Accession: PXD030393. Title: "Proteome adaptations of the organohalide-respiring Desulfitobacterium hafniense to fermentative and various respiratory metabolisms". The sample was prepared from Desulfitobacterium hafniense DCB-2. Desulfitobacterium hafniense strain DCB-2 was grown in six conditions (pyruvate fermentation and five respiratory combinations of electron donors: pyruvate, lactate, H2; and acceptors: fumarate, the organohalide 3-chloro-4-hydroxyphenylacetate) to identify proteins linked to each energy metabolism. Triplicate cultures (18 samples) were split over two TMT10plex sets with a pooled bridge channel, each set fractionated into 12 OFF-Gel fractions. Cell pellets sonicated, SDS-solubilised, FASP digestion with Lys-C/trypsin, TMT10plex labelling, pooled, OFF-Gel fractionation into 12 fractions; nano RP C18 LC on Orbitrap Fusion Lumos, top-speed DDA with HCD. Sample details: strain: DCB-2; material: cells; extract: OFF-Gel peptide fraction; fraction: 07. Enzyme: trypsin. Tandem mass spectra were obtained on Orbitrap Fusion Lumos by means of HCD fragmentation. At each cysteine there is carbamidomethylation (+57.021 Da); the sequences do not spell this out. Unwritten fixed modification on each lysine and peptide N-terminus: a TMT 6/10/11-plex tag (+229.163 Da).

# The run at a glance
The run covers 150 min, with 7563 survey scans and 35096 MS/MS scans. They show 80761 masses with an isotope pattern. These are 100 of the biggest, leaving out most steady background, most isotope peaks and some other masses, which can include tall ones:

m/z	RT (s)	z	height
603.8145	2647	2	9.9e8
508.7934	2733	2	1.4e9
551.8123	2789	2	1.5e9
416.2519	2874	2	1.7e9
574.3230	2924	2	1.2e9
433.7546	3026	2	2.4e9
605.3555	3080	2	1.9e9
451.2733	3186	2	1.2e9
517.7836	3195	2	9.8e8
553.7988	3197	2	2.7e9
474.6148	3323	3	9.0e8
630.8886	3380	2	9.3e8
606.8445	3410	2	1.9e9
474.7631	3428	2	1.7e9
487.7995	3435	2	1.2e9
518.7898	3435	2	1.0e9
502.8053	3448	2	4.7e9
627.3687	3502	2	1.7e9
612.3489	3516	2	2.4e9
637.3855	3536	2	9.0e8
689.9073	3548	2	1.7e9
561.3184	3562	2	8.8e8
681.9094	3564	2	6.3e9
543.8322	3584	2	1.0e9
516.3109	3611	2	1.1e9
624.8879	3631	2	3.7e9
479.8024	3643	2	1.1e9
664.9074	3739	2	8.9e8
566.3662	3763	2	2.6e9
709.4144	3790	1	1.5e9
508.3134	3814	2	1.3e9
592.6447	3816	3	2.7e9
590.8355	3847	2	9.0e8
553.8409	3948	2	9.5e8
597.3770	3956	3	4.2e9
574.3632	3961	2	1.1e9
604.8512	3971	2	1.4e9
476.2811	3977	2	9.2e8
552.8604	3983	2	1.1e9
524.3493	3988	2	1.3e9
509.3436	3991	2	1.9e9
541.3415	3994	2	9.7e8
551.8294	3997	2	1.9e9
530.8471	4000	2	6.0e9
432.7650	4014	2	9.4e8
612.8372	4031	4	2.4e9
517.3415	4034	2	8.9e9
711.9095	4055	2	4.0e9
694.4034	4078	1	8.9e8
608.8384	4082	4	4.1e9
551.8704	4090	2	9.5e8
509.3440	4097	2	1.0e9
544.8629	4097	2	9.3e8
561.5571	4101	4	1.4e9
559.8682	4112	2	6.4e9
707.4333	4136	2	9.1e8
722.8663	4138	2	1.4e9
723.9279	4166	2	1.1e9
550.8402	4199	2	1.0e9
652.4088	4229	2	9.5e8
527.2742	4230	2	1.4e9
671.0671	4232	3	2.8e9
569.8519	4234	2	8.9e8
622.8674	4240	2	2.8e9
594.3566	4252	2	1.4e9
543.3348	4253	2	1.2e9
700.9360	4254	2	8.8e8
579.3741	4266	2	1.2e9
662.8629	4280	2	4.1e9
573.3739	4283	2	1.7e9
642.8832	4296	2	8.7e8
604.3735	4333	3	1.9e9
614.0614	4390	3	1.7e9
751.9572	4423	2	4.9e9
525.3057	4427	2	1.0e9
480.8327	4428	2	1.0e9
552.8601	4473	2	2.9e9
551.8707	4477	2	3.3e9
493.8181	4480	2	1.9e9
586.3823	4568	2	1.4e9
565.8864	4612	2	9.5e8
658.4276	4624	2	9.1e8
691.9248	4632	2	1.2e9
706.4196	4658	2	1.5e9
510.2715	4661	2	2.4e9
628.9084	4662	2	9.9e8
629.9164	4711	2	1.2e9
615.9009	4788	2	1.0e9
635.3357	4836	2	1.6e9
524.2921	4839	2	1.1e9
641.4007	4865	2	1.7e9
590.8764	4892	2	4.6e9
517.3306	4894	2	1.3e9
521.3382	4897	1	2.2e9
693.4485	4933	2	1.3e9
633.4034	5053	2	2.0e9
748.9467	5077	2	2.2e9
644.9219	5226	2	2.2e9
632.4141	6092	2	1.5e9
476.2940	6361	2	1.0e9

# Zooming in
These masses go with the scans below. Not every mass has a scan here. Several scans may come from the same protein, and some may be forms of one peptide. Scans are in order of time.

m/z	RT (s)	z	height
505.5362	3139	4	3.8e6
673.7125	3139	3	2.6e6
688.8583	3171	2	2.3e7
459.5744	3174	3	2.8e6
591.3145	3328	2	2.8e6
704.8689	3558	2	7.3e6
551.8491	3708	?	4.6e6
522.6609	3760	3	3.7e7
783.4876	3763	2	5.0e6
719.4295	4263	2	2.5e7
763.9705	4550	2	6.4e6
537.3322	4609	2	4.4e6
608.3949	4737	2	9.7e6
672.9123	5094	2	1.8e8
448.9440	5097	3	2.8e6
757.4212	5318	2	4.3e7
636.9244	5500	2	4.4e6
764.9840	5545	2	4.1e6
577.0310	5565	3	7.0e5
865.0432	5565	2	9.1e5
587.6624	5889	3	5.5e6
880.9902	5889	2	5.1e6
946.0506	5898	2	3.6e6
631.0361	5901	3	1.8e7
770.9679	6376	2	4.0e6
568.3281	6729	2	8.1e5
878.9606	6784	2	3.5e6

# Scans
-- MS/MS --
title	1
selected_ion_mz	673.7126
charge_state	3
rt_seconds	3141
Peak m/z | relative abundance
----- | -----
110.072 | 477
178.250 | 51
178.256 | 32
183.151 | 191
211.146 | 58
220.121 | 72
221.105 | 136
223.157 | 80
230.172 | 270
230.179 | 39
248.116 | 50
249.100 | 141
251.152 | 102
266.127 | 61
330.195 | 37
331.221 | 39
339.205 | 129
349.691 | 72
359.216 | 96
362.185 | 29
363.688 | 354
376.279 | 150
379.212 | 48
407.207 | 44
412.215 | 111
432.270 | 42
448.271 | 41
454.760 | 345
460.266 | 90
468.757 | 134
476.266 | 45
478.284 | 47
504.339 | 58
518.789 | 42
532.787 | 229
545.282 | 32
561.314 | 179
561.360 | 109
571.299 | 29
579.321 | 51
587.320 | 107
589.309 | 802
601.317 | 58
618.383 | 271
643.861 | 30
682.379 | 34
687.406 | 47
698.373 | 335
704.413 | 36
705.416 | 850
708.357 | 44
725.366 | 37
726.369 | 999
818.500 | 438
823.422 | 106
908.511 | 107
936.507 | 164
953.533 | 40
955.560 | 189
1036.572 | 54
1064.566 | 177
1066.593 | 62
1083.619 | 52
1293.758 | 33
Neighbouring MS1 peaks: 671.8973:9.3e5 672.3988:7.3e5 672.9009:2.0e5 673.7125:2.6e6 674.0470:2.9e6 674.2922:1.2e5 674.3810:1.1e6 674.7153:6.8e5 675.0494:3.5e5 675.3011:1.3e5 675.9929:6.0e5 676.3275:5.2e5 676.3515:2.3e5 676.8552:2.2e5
Rank 1: ETEHPIQHLSGGQK - high, 99%
Marked peaks:
imm(H) 110.072
PI-CO internal 183.151
PI internal 211.146
HL-CO internal 223.157
whole tag 230.172
HL internal 251.152
QH internal 266.127
a1 331.221
PIQ internal 339.205
b1 359.216
b4++ 363.688
y1 376.279
IQH internal 379.212
b5++ 412.215
a2 432.270
b2 460.266
b6++ 468.757
HPIQ internal 476.266
y7++ 478.284
y2 504.339
b7++ 532.787
a3 561.314
y3 561.360
b3-H2O 571.299
b3 589.309
b8++ 601.317
y4 618.383
y5-H2O 687.406
a4 698.373
y5 705.416
b4-H2O 708.357
b4 726.369
y6 818.500
b5 823.422
a6 908.511
b6 936.507
y7 955.560
a7 1036.572
b7 1064.566
y8-NH3 1066.593
y8 1083.619
y10 1293.758

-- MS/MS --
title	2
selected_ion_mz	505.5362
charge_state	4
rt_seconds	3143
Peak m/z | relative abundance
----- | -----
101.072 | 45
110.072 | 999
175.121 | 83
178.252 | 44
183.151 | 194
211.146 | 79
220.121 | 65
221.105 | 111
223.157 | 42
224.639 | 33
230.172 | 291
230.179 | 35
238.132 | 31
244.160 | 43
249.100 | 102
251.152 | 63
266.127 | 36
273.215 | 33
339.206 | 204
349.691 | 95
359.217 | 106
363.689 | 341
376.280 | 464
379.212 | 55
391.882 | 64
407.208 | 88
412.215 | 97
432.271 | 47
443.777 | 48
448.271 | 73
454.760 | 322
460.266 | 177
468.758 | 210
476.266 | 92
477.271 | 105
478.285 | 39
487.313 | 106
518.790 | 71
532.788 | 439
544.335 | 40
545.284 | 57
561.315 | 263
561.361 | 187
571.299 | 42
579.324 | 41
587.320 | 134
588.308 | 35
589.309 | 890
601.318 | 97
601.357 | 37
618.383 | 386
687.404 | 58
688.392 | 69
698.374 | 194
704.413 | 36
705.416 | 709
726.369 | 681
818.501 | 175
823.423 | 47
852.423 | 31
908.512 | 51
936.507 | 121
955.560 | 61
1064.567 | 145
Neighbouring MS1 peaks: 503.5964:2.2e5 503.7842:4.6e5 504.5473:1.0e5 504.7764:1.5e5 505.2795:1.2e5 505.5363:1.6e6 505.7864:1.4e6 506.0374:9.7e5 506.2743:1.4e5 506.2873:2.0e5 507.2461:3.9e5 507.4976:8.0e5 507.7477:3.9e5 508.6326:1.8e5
The same neutral mass as scan 1, in a different charge state and at about the same time. Recurring here: that scan's b8++, y1, y3, y4, y5, y6, y7 and y7++.
Rank 1: ETEHPIQHLSGGQK - high, 99%
Marked peaks:
imm(Q) 101.072
imm(H) 110.072
PI-CO internal 183.151
PI internal 211.146
HL-CO internal 223.157
whole tag 230.172
QH-CO internal 238.132
y2-NH3++ 244.160
HL internal 251.152
QH internal 266.127
PIQ internal 339.206
b1 359.217
b4++ 363.689
y1 376.280
IQH internal 379.212
b5++ 412.215
a2 432.271
b2 460.266
b6++ 468.758
HPIQ internal 476.266
y7++ 478.285
y2-NH3 487.313
b7++ 532.788
y3-NH3 544.335
a3 561.315
y3 561.361
b3-H2O 571.299
b3 589.309
b8++ 601.318
y4-NH3 601.357
y4 618.383
y5-H2O 687.404
y5-NH3 688.392
a4 698.374
y5 705.416
b4 726.369
y6 818.501
b5 823.423
a6 908.512
b6 936.507
y7 955.560
b7 1064.567

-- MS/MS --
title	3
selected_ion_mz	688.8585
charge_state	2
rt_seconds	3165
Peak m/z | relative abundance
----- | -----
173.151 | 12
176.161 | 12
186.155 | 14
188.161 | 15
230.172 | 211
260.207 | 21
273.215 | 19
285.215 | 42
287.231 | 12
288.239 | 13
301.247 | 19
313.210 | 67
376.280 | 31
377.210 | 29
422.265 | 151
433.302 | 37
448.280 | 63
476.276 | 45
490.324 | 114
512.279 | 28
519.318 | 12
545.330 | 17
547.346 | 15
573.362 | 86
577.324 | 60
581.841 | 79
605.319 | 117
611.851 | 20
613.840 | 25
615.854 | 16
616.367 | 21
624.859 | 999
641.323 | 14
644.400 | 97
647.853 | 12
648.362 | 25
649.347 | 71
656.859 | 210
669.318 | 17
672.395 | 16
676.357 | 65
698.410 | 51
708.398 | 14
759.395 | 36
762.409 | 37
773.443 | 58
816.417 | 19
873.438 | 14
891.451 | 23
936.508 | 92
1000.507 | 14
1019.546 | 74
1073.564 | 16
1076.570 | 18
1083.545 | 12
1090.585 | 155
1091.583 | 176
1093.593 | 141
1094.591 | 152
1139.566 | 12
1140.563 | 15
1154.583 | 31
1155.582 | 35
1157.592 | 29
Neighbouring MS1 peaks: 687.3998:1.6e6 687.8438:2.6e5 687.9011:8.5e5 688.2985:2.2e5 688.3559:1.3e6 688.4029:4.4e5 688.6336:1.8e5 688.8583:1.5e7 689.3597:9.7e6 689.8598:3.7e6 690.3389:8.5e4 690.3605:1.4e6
Rank 1: M(+15.99)YEAM(+15.99)GGK - fairly high, 90%
Marked peaks:
whole tag 230.172
y1 376.280
b1 377.210
y2 433.302
b2-CH4SO 476.276
y3 490.324
a2 512.279
y4-CH4SO 573.362
b3-CH4SO 605.319
a3 641.323
y5-CH4SO 644.400
parent-CH4SO++ 656.859
b3 669.318
b4-CH4SO 676.357
y5 708.398
y6-CH4SO 773.443
y7-CH4SO 936.508
y7 1000.507

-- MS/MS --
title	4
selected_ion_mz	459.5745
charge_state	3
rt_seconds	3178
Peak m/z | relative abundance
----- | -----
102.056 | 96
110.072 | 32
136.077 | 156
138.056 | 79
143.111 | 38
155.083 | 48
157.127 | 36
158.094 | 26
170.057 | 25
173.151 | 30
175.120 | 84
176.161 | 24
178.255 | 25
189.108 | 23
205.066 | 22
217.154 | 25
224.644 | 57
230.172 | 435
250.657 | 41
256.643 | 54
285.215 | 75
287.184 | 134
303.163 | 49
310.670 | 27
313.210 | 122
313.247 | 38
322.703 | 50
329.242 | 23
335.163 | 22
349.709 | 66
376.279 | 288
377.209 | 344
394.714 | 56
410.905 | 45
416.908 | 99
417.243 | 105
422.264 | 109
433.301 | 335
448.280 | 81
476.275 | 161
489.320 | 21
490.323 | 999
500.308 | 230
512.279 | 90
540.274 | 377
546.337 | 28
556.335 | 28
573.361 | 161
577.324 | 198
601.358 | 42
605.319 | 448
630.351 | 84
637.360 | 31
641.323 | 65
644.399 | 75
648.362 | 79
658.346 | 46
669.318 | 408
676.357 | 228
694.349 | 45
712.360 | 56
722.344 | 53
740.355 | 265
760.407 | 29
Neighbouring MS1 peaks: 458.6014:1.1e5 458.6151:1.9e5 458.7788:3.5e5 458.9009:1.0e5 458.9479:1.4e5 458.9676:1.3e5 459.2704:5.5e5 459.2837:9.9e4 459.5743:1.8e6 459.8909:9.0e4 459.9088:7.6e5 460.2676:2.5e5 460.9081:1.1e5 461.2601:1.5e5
Same neutral mass as scan 3, at another charge and at about the same time. Shared peaks include that scan's b1, b3, y1, y2 and y3.
Rank 1: M(+15.99)YEAM(+15.99)GGK - high, 99%
Marked peaks:
imm(E) 102.056
imm(Y) 136.077
M(+15.99)G internal 205.066
y2++ 217.154
whole tag 230.172
y4-NH3++ 310.670
y1 376.279
b1 377.209
y2 433.301
b2-CH4SO 476.275
y3 490.323
a2 512.279
b2 540.274
y4-CH4SO 573.361
b3-CH4SO 605.319
y4 637.360
a3 641.323
y5-CH4SO 644.399
b3 669.318
b4-CH4SO 676.357
a4 712.360
b4-H2O 722.344
b4 740.355

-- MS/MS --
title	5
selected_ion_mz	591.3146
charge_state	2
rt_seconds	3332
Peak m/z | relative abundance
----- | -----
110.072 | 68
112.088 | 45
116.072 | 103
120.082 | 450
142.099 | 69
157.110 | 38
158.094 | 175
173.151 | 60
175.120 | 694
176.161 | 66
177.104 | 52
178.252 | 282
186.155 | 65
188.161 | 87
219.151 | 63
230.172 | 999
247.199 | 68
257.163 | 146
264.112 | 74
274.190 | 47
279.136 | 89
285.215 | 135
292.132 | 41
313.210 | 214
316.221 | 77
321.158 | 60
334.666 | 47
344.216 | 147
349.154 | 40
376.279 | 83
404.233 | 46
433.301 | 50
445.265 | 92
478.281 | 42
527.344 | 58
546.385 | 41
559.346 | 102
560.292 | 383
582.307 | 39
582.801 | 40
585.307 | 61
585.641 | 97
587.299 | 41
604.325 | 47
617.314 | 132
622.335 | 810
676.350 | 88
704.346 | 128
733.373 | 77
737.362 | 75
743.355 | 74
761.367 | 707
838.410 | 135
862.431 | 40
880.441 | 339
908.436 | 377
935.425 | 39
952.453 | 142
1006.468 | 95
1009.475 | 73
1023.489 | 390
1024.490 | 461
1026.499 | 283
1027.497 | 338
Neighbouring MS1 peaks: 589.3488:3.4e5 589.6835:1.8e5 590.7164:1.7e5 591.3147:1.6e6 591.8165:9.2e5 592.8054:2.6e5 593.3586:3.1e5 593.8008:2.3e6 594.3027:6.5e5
Rank 1: NTDGSGFVR - high, 99%
Marked peaks:
imm(R-NH3) 112.088
imm(F) 120.082
y1-H2O 157.110
y1-NH3 158.094
y1 175.120
whole tag 230.172
y2-NH3 257.163
y2 274.190
SGF internal 292.132
a1 316.221
b1 344.216
GSGF internal 349.154
y3-NH3 404.233
b2 445.265
y4 478.281
b3 560.292
parent-H2O++ 582.307
parent-NH3++ 582.801
y6-H2O 604.325
b4 617.314
y6 622.335
a5 676.350
b5 704.346
a6 733.373
y7 737.362
b6-H2O 743.355
b6 761.367
y8 838.410
a7 880.441
b7 908.436

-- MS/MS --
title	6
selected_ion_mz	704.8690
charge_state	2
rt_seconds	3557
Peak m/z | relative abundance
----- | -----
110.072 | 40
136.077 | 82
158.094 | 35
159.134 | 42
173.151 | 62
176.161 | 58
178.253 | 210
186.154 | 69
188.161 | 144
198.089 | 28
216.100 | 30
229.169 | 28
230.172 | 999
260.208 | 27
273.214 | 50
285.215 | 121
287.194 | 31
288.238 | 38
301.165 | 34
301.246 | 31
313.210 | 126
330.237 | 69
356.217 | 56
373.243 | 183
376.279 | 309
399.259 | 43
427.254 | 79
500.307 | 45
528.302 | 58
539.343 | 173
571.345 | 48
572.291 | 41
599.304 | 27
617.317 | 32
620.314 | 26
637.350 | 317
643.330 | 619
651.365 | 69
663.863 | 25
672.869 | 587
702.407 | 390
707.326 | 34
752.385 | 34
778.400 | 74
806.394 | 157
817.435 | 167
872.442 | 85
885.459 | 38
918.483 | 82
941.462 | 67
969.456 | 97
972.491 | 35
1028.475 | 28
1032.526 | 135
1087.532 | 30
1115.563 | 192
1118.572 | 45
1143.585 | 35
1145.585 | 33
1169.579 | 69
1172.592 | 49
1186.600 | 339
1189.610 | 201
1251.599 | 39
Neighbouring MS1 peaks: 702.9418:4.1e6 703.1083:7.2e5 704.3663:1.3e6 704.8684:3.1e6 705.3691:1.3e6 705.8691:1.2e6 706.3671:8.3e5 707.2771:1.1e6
Rank 1: M(+15.99)NTDYYK - high, 99%
Marked peaks:
imm(Y) 136.077
whole tag 230.172
y1 376.279
b2-CH4SO 427.254
b3-CH4SO 528.302
y2 539.343
b4-CH4SO 643.330
parent-CH4SO++ 672.869
y3 702.407
b4 707.326
b5-CH4SO 806.394
y4 817.435
y5 918.483
b6-CH4SO 969.456
y6 1032.526

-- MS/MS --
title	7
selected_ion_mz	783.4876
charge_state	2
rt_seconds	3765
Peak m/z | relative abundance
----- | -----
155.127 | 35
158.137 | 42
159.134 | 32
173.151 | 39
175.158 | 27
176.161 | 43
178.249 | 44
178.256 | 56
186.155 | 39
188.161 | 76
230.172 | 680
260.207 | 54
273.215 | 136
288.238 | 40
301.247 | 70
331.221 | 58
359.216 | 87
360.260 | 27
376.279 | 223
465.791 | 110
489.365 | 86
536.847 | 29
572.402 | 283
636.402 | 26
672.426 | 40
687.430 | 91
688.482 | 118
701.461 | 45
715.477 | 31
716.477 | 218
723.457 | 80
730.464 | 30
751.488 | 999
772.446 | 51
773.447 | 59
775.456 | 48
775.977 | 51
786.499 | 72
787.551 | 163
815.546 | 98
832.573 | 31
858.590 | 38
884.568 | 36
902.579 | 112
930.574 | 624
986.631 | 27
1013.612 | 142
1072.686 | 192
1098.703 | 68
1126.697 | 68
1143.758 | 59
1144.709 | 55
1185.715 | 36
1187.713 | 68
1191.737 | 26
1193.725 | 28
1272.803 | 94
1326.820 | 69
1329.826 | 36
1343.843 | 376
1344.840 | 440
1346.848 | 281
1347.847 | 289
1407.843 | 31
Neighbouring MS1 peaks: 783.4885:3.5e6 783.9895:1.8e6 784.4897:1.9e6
Rank 1: EKVDM(+15.99)IK - high, 99%
Marked peaks:
whole tag 230.172
a1 331.221
b1 359.216
y1 376.279
b4++ 465.791
y2 489.365
y3-CH4SO 572.402
y3 636.402
y4-CH4SO 687.430
a2 688.482
b2 716.477
parent-CH4SO++ 751.488
y5-CH4SO 786.499
a3 787.551
b3 815.546
a4 902.579
b4 930.574
b5-CH4SO 1013.612
b6-CH4SO 1126.697
y6-CH4SO 1143.758

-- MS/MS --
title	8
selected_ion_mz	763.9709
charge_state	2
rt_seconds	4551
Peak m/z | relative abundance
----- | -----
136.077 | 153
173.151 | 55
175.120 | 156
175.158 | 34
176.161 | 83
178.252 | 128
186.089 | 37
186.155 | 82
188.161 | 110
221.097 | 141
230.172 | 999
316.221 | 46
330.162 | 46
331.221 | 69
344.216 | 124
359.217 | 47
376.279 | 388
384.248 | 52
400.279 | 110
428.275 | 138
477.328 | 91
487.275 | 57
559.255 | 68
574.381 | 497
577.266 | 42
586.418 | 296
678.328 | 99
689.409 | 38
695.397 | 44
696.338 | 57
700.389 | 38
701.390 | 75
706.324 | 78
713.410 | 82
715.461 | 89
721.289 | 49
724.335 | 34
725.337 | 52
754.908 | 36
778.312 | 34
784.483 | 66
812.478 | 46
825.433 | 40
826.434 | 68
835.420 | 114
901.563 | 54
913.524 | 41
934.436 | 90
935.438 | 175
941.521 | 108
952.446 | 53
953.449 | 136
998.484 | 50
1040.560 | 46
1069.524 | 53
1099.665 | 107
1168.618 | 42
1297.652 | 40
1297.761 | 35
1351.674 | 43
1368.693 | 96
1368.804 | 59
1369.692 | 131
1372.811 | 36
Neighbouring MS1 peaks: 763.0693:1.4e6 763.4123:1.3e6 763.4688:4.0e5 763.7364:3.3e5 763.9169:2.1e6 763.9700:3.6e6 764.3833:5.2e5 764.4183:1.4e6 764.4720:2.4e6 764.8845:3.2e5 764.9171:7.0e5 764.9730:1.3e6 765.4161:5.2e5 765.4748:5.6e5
Rank 1: PTPTSVEPIK - high, 99%
Marked peaks:
whole tag 230.172
y1 376.279
a2 400.279
b2 428.275
y3 586.418
b5-H2O 695.397
b5 713.410
y4 715.461
a6 784.483
b6 812.478
y6 901.563
a7 913.524
b7 941.521
y8 1099.665

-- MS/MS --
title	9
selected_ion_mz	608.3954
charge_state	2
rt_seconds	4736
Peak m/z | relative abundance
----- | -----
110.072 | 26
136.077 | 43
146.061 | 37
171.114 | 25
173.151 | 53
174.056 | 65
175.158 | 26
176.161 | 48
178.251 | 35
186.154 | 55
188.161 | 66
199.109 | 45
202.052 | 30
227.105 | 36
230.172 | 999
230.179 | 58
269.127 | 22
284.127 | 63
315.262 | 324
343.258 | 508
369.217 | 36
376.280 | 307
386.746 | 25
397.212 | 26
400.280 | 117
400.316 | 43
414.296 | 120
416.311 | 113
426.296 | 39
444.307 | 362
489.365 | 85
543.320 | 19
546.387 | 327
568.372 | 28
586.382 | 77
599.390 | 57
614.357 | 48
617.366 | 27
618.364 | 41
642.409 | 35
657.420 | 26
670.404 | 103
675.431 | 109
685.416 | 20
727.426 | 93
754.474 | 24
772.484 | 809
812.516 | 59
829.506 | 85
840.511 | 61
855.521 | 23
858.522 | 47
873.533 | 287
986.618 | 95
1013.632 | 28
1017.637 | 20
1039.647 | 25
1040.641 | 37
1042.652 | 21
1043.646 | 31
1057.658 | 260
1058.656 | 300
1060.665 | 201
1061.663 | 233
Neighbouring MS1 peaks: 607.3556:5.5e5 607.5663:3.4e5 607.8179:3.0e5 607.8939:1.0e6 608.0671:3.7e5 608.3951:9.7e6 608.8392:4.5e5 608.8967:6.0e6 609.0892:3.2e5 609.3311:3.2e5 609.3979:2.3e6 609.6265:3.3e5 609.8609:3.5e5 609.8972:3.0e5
Rank 1: LTPEGLK - high, 99%
Marked peaks:
GL internal 171.114
TP internal 199.109
PE internal 227.105
whole tag 230.172
PEG internal 284.127
a1 315.262
b1 343.258
y1 376.280
y5++ 386.746
PEGL internal 397.212
a2 416.311
b2-H2O 426.296
b2 444.307
y2 489.365
y3 546.387
parent-H2O++ 599.390
a4 642.409
y4-H2O 657.420
b4 670.404
y4 675.431
b5 727.426
y5-H2O 754.474
y5 772.484
a6 812.516
b6 840.511
y6-H2O 855.521
y6 873.533

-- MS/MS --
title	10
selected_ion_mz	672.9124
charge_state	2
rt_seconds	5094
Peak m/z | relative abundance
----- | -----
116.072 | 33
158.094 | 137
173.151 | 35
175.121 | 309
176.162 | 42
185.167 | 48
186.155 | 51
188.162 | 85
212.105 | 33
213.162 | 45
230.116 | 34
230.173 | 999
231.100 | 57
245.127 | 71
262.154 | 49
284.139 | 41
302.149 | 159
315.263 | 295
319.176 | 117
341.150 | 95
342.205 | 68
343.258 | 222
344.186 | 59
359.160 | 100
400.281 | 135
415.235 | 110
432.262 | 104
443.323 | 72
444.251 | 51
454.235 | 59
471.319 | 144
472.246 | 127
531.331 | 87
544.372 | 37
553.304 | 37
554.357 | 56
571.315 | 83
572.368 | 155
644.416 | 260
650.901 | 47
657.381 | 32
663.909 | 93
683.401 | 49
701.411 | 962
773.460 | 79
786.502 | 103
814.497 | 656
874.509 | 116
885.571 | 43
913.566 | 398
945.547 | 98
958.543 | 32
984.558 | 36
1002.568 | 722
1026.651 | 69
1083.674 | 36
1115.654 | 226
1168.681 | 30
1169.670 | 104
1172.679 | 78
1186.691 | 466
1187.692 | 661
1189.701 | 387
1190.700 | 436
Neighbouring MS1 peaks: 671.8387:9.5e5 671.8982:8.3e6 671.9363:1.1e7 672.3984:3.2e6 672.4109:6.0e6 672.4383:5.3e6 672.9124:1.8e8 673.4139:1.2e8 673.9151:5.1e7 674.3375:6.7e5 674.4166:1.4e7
Rank 1: IGATEIVIGSR - high, 99%
Marked peaks:
y1-NH3 158.094
y1 175.121
IV-CO internal 185.167
GAT-H2O internal 212.105
IV internal 213.162
GAT internal 230.116
whole tag 230.173
TE internal 231.100
y2-NH3 245.127
y2 262.154
y3-NH3 302.149
a1 315.263
y3 319.176
EIV internal 342.205
b1 343.258
TEI internal 344.186
GATE internal 359.160
b2 400.281
y4-NH3 415.235
y4 432.262
a3 443.323
b3 471.319
y5 531.331
a4 544.372
b4-H2O 554.357
b4 572.368
y6 644.416
parent-H2O++ 663.909
b5-H2O 683.401
b5 701.411
y7 773.460
a6 786.502
b6 814.497
y8 874.509
a7 885.571
b7 913.566
y9 945.547
y10-H2O 984.558
y10 1002.568
b8 1026.651
b9 1083.674

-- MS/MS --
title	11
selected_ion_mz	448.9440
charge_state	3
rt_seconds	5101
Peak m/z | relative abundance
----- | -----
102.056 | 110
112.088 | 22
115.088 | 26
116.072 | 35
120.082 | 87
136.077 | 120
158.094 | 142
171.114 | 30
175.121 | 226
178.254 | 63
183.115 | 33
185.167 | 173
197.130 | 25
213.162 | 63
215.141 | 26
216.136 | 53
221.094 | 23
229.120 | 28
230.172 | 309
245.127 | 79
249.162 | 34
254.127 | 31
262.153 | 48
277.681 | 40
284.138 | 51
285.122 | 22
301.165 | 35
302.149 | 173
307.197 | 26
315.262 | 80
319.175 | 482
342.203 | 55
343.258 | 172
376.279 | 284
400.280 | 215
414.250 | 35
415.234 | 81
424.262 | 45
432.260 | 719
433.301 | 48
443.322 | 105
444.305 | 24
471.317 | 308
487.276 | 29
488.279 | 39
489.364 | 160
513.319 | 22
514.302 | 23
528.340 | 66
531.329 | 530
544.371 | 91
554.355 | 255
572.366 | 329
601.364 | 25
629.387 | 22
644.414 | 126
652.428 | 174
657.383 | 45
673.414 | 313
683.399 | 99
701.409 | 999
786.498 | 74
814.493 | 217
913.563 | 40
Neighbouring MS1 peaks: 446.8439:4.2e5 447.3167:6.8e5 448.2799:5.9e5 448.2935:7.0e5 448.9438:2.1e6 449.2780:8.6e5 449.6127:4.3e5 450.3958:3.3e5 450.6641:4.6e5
The same neutral mass as scan 10, at another charge and at about the same time. Recurring here: scan 10's b6, b7, y1, y2, y3, y4, y5 and y6.
Rank 1: IGATEIVIGSR - high, 99%
Marked peaks:
imm(E) 102.056
imm(R-NH3) 112.088
y1-NH3 158.094
IG internal 171.114
y1 175.121
IV-CO internal 185.167
IV internal 213.162
whole tag 230.172
y2-NH3 245.127
y2 262.153
y3-H2O 301.165
y3-NH3 302.149
a1 315.262
y3 319.175
EIV internal 342.203
b1 343.258
b2 400.280
y4-H2O 414.250
y4-NH3 415.234
y4 432.260
a3 443.322
b3 471.317
y5-H2O 513.319
y5-NH3 514.302
y5 531.329
a4 544.371
b4-H2O 554.355
b4 572.366
y6 644.414
a5 673.414
b5-H2O 683.399
b5 701.409
a6 786.498
b6 814.493
b7 913.563

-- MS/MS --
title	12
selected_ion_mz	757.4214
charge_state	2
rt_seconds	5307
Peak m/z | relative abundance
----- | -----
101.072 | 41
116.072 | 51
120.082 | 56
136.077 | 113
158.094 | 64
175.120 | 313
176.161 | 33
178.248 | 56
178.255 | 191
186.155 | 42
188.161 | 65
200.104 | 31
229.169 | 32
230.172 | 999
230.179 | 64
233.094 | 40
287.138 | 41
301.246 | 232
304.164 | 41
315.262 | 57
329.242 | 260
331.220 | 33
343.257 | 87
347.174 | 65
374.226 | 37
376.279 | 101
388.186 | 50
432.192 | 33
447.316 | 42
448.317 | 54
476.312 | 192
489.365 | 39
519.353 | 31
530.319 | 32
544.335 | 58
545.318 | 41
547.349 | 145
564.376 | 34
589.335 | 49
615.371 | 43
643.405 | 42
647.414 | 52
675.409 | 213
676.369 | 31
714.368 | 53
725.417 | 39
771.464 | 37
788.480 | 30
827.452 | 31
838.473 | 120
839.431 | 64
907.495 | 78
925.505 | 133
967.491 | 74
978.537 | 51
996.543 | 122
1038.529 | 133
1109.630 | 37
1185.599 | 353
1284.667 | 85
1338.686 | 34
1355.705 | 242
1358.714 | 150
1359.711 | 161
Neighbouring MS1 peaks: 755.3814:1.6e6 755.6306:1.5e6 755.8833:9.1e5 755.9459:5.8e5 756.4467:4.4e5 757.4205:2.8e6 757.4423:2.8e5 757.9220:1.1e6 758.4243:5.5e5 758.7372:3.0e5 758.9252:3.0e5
Rank 1: VFAQYSALTER - high, 99%
Marked peaks:
imm(Q) 101.072
imm(F) 120.082
imm(Y) 136.077
y1-NH3 158.094
y1 175.120
AQ internal 200.104
whole tag 230.172
y2-NH3 287.138
a1 301.246
y2 304.164
b1 329.242
FAQ internal 347.174
y3-NH3 388.186
a2 448.317
b2 476.312
a3 519.353
b3 547.349
y5 589.335
a4 647.414
b4 675.409
y6 676.369
b5 838.473
y7 839.431
b6-H2O 907.495
b6 925.505
y8 967.491
b7-H2O 978.537
b7 996.543
y9 1038.529
b8 1109.630
y10 1185.599

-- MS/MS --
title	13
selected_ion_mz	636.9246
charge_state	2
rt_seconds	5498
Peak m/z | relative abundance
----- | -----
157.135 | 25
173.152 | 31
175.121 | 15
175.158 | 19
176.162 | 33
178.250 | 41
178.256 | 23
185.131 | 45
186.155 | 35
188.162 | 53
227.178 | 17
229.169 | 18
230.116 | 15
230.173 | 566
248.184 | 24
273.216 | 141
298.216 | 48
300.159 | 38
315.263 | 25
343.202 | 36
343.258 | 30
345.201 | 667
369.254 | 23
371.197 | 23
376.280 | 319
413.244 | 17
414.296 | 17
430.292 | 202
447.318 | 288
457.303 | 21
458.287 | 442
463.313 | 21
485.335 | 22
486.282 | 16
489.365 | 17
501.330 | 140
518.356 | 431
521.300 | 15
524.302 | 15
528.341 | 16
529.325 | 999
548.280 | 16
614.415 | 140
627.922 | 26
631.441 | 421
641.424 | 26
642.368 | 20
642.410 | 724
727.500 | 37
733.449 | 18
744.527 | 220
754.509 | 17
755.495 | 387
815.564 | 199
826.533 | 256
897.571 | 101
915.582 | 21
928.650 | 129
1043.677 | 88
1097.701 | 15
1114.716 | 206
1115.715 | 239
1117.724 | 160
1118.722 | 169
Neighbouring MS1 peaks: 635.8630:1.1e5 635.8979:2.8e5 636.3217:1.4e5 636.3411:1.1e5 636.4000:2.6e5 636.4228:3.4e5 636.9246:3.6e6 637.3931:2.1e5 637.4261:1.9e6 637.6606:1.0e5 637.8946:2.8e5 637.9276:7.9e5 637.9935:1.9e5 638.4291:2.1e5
Rank 1: DLAIIAAK - high, 99%
Marked peaks:
LA-CO internal 157.135
LA internal 185.131
II internal 227.178
whole tag 230.173
LAI internal 298.216
b1 345.201
AIIA internal 369.254
y1 376.280
a2 430.292
y2 447.318
b2 458.287
a3 501.330
y3 518.356
b3 529.325
y4-NH3 614.415
parent-H2O++ 627.922
y4 631.441
b4 642.410
y5-NH3 727.500
y5 744.527
b5 755.495
y6 815.564
b6 826.533
b7 897.571
y7 928.650

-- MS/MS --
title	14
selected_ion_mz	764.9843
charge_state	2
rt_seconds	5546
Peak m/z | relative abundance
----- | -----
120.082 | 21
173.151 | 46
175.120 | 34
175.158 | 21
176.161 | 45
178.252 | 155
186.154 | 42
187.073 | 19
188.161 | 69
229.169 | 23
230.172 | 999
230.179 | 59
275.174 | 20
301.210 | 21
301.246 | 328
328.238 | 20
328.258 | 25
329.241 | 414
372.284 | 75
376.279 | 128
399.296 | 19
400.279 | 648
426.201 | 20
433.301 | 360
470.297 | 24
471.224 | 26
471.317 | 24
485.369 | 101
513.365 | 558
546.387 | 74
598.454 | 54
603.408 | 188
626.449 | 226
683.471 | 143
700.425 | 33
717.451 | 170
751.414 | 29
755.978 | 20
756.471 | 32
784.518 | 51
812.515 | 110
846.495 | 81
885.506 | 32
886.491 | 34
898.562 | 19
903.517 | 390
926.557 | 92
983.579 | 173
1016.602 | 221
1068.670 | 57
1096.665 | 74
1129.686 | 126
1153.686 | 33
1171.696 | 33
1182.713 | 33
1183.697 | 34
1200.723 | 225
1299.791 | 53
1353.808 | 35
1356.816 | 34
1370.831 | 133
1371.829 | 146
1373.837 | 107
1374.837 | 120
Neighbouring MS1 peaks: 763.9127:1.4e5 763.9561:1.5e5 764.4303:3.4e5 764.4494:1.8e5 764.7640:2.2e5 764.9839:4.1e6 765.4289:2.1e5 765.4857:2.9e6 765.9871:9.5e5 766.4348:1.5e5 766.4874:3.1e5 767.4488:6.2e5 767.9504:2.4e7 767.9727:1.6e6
Rank 1: VALLGENGIGK - high, 99%
Marked peaks:
GE internal 187.073
whole tag 230.172
a1 301.246
b1 329.241
a2 372.284
y1 376.279
b2 400.279
y2 433.301
a3 485.369
b3 513.365
y3 546.387
a4 598.454
y4 603.408
b4 626.449
b5 683.471
y5-NH3 700.425
y5 717.451
parent-H2O++ 755.978
parent-NH3++ 756.471
a6 784.518
b6 812.515
y6 846.495
y7-H2O 885.506
y7-NH3 886.491
a7 898.562
y7 903.517
b7 926.557
b8 983.579
y8 1016.602
a9 1068.670
b9 1096.665
y9 1129.686
b10 1153.686
y10-H2O 1182.713
y10-NH3 1183.697
y10 1200.723

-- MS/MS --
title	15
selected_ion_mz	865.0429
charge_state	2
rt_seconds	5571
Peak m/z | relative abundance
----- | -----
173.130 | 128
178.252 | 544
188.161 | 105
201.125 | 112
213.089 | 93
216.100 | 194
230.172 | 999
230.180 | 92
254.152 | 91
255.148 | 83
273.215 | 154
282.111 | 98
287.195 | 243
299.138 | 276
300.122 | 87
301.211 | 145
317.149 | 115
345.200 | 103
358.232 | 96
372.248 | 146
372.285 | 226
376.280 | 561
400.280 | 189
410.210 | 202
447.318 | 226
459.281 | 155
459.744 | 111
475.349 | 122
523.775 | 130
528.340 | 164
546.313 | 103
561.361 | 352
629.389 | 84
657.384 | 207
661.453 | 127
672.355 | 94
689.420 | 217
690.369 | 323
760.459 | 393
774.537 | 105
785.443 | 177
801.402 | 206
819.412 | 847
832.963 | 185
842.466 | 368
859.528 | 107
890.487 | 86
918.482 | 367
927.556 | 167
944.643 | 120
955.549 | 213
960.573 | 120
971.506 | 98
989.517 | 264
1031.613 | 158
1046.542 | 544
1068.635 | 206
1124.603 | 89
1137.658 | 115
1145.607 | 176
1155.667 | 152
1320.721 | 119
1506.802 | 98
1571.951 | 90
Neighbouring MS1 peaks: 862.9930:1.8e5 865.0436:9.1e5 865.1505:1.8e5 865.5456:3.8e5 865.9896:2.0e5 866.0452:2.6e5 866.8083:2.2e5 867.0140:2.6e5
Rank 1: GIQEQGIISVVK - high, 99%
Marked peaks:
whole tag 230.172
b1 287.195
a2 372.285
y1 376.280
b2 400.280
y2 475.349
b3 528.340
a4 629.389
b4 657.384
y4 661.453
y5 774.537
b5 785.443
b6 842.466
a7 927.556
y7 944.643
b7 955.549
b8 1068.635
b9-H2O 1137.658
b9 1155.667

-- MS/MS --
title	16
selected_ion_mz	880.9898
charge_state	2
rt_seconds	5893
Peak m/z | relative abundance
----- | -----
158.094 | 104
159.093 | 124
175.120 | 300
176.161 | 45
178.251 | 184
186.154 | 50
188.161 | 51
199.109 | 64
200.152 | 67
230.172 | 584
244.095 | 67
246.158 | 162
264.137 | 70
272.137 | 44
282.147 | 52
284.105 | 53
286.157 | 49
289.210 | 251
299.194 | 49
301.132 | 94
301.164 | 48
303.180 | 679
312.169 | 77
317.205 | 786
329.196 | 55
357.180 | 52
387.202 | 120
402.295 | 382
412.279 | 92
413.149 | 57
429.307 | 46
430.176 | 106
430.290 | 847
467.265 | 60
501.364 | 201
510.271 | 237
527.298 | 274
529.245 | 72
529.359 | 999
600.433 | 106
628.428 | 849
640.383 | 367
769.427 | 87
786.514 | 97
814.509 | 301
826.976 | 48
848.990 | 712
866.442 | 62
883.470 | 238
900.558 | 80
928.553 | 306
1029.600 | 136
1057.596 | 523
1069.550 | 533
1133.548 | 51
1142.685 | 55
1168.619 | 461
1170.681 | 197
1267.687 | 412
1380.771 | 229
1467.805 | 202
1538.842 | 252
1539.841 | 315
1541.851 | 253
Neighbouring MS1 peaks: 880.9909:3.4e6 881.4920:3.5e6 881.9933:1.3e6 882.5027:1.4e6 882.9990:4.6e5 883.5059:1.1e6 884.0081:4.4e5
Rank 1: SIVVWNELPTM(+15.99)AR - fairly high, 85% / SIVVWNELP(+15.99)TMAR - very low, 15%
The fragments leave the site open.
Marked peaks, assuming the first:
y1-NH3 158.094
imm(W) 159.093
y1 175.120
PT internal 199.109
whole tag 230.172
NE internal 244.095
y2 246.158
VW internal 286.157
a1 289.210
WN internal 301.132
b1 317.205
y3-CH4SO 329.196
NEL internal 357.180
a2 402.295
b2-H2O 412.279
WNE internal 430.176
b2 430.290
a3 501.364
y5-CH4SO 527.298
VWNE internal 529.245
b3 529.359
a4 600.433
b4 628.428
y6-CH4SO 640.383
y7-CH4SO 769.427
a5 786.514
b5 814.509
parent-CH4SO++ 848.990
y8-CH4SO 883.470
a6 900.558
b6 928.553
a7 1029.600
b7 1057.596
y9-CH4SO 1069.550
y9 1133.548
a8 1142.685
y10-CH4SO 1168.619
b8 1170.681
y11-CH4SO 1267.687
y12-CH4SO 1380.771

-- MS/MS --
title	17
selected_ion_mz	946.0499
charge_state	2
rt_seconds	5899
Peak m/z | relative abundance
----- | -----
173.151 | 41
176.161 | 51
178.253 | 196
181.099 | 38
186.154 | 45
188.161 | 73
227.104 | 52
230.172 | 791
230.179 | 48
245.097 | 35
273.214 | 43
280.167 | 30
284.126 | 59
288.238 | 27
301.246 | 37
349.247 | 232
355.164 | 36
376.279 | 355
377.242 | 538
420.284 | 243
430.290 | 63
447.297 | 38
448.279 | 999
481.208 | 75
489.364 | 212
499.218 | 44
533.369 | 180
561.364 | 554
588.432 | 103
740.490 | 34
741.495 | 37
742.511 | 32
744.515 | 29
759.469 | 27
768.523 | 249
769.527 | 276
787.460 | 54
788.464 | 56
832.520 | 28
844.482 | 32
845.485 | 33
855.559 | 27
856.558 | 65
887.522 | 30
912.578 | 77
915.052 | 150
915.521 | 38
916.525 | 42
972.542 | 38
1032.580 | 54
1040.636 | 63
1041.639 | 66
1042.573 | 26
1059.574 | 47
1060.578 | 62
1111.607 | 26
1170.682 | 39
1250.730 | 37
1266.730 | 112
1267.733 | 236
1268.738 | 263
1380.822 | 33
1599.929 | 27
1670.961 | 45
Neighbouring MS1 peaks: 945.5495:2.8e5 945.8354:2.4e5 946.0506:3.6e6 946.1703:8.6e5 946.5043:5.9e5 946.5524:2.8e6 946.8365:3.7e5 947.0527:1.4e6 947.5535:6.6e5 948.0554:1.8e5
Rank 1: FALPEGAGSPM(+15.99)VLK - high, 99%
Marked peaks:
PE internal 227.104
whole tag 230.172
PM(+15.99) internal 245.097
PEG internal 284.126
a1 349.247
PEGA internal 355.164
y1 376.279
b1 377.242
a2 420.284
b2 448.279
y2 489.364
PEGAGS internal 499.218
a3 533.369
b3 561.364
y3 588.432
a5 759.469
y5-CH4SO 768.523
b5 787.460
y5 832.520
b6 844.482
b6 13C 845.485
y6-CH4SO 855.559
a7 887.522
y7-CH4SO 912.578
b7 915.521
b7 13C 916.525
b8 972.542
y9-CH4SO 1040.636
y9-CH4SO 13C 1041.639
b9 1059.574
b9 13C 1060.578
y11-CH4SO 1266.730

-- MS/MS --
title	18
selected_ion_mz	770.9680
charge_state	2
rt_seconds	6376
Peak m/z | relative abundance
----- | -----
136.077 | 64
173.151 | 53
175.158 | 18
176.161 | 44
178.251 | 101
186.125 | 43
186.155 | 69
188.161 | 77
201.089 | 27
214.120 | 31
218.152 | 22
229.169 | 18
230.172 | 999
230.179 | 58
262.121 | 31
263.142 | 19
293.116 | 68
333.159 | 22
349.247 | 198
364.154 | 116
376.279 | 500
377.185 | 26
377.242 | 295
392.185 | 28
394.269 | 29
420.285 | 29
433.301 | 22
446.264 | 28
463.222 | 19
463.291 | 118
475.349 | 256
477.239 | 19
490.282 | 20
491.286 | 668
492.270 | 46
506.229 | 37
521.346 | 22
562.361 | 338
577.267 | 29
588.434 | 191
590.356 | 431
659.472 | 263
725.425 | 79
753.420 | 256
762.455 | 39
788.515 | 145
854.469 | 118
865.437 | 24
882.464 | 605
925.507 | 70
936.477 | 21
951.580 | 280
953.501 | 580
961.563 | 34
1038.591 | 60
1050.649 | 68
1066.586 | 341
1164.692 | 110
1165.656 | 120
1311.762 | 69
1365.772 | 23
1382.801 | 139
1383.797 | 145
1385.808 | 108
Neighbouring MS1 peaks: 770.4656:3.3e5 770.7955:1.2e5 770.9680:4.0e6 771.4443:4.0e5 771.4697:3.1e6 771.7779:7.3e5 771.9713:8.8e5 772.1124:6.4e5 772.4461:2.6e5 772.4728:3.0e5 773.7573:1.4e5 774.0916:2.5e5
Rank 1: FNVYEALVK - high, 99%
Marked peaks:
imm(Y) 136.077
NV-CO internal 186.125
EA internal 201.089
NV internal 214.120
whole tag 230.172
VY internal 263.142
YE internal 293.116
a1 349.247
YEA internal 364.154
y1 376.279
NVY internal 377.185
b1 377.242
VYE internal 392.185
VYEA internal 463.222
a2 463.291
y2 475.349
YEAL internal 477.239
b2 491.286
NVYE internal 506.229
a3 562.361
y3 588.434
b3 590.356
y4 659.472
a4 725.425
b4 753.420
parent-NH3++ 762.455
y5 788.515
a5 854.469
b5-NH3 865.437
b5 882.464
a6 925.507
b6-NH3 936.477
y6 951.580
b6 953.501
a7 1038.591
y7 1050.649
b7 1066.586
y8 1164.692
b8 1165.656

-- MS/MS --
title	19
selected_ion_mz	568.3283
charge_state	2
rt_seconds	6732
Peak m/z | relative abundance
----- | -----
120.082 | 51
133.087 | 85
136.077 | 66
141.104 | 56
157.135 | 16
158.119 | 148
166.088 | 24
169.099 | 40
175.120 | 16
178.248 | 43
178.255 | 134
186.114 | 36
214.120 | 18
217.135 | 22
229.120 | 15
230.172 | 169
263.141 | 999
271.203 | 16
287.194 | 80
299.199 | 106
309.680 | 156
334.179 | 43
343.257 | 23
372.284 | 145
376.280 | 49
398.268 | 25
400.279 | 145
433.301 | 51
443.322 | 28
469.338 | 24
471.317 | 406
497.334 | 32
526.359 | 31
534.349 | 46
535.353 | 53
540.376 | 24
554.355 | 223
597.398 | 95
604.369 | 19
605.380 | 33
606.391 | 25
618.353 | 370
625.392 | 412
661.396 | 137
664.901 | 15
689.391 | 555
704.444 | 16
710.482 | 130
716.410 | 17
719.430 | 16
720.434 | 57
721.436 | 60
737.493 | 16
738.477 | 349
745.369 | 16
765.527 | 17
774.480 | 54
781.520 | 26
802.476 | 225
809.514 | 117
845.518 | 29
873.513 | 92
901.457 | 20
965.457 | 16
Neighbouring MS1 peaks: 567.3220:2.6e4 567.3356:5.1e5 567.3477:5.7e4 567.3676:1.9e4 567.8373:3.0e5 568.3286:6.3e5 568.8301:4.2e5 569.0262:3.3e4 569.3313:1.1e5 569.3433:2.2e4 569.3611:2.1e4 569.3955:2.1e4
Rank 1: GIAM(+15.99)ALAPF - high, 99%
Marked peaks:
imm(F) 120.082
AP-CO internal 141.104
y1 166.088
AP internal 169.099
whole tag 230.172
y2 263.141
b1 287.194
y3 334.179
a2 372.284
b2 400.279
a3 443.322
b3 471.317
b4-CH4SO 554.355
b4 618.353
b5-CH4SO 625.392
a5 661.396
b5 689.391
b6-CH4SO 738.477
a6 774.480
b6 802.476
b7-CH4SO 809.514
a7 845.518
b7 873.513

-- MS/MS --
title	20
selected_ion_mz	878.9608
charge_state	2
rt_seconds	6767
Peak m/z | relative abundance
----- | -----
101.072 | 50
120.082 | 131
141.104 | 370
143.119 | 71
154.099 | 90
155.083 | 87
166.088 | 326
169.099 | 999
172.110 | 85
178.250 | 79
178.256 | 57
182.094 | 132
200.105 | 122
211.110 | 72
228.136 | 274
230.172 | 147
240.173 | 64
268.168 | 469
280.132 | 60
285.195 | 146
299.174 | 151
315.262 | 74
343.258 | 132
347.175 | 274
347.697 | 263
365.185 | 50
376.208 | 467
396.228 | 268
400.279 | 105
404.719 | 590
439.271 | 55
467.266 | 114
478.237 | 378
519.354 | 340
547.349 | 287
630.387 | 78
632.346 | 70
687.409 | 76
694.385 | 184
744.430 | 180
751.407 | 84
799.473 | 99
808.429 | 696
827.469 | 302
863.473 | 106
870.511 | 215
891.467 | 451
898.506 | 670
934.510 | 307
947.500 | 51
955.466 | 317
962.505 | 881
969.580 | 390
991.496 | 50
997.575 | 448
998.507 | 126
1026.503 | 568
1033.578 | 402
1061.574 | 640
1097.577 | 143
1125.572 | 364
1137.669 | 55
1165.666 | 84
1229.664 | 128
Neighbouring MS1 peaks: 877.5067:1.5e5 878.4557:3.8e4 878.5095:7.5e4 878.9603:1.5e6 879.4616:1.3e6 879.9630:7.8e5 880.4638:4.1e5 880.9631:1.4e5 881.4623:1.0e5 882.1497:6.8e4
Rank 1: no confident match

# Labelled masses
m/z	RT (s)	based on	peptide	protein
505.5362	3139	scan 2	ETEHPIQHLSGGQK	ABC transporter related (B8FU84)
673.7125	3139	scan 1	ETEHPIQHLSGGQK	ABC transporter related (B8FU84)
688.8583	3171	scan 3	M(+15.99)YEAM(+15.99)GGK	LUD domain-containing protein (B8G1M7)
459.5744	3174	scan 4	M(+15.99)YEAM(+15.99)GGK	LUD domain-containing protein (B8G1M7)
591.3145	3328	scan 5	NTDGSGFVR	aroE
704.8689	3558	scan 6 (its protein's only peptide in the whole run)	M(+15.99)NTDYYK	Uncharacterized protein (B8FSB2) (rests on one peptide)
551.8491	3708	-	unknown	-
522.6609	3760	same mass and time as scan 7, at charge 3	EKVDM(+15.99)IK	Acriflavin resistance protein (B8FWM3)
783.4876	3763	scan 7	EKVDM(+15.99)IK	Acriflavin resistance protein (B8FWM3)
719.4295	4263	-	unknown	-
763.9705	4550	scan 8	PTPTSVEPIK	LUD domain-containing protein (B8G1M7)
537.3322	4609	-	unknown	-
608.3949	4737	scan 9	LTPEGLK	ABC transporter related (B8FU84)
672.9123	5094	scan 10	IGATEIVIGSR	UspA domain protein (B8FXL6)
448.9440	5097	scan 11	IGATEIVIGSR	UspA domain protein (B8FXL6)
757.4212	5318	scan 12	VFAQYSALTER	ABC transporter related (B8FU84)
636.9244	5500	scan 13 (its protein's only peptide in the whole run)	DLAIIAAK	Serine-type D-Ala-D-Ala carboxypeptidase (B8FWD0) (rests on one peptide)
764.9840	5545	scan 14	VALLGENGIGK	ABC transporter related (B8FU84)
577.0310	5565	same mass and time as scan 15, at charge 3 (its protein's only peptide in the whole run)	GIQEQGIISVVK	Glycoside hydrolase family 3 domain protein (B8FZS5) (rests on one peptide)
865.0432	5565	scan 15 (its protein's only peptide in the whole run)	GIQEQGIISVVK	Glycoside hydrolase family 3 domain protein (B8FZS5) (rests on one peptide)
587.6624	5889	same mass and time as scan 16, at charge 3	SIVVWNELPTM(+15.99)AR (site uncertain)	LUD domain-containing protein (B8G1M7)
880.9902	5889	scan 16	SIVVWNELPTM(+15.99)AR (site uncertain)	LUD domain-containing protein (B8G1M7)
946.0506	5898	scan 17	FALPEGAGSPM(+15.99)VLK	Acriflavin resistance protein (B8FWM3)
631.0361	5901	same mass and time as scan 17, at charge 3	FALPEGAGSPM(+15.99)VLK	Acriflavin resistance protein (B8FWM3)
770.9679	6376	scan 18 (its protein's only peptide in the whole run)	FNVYEALVK	Transcriptional repressor, CopY family (B8FR60) (rests on one peptide)
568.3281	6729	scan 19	GIAM(+15.99)ALAPF	aroE
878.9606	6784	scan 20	unknown	-

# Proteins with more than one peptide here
- Scans 1, 2, 9, 12 and 14: 4 peptides of ABC transporter related (Dhaf_2470, B8FU84). These scans cover residues 114-124, 149-162, 347-357 and 503-509 of its 620 residues.
- Scans 3, 4, 8 and 16: 3 peptides of LUD domain-containing protein (Dhaf_3261, B8G1M7). These scans cover residues 18-27, 48-55 and 84-96 of its 222 residues.
- Scans 5 and 19: 2 peptides of Shikimate dehydrogenase (NADP(+)) (aroE, Q24UV9). These scans cover residues 100-108 and 133-141 of its 273 residues.
- Scans 7 and 17: 2 peptides of Acriflavin resistance protein (Dhaf_4520, B8FWM3). These scans cover residues 110-130 of its 1043 residues.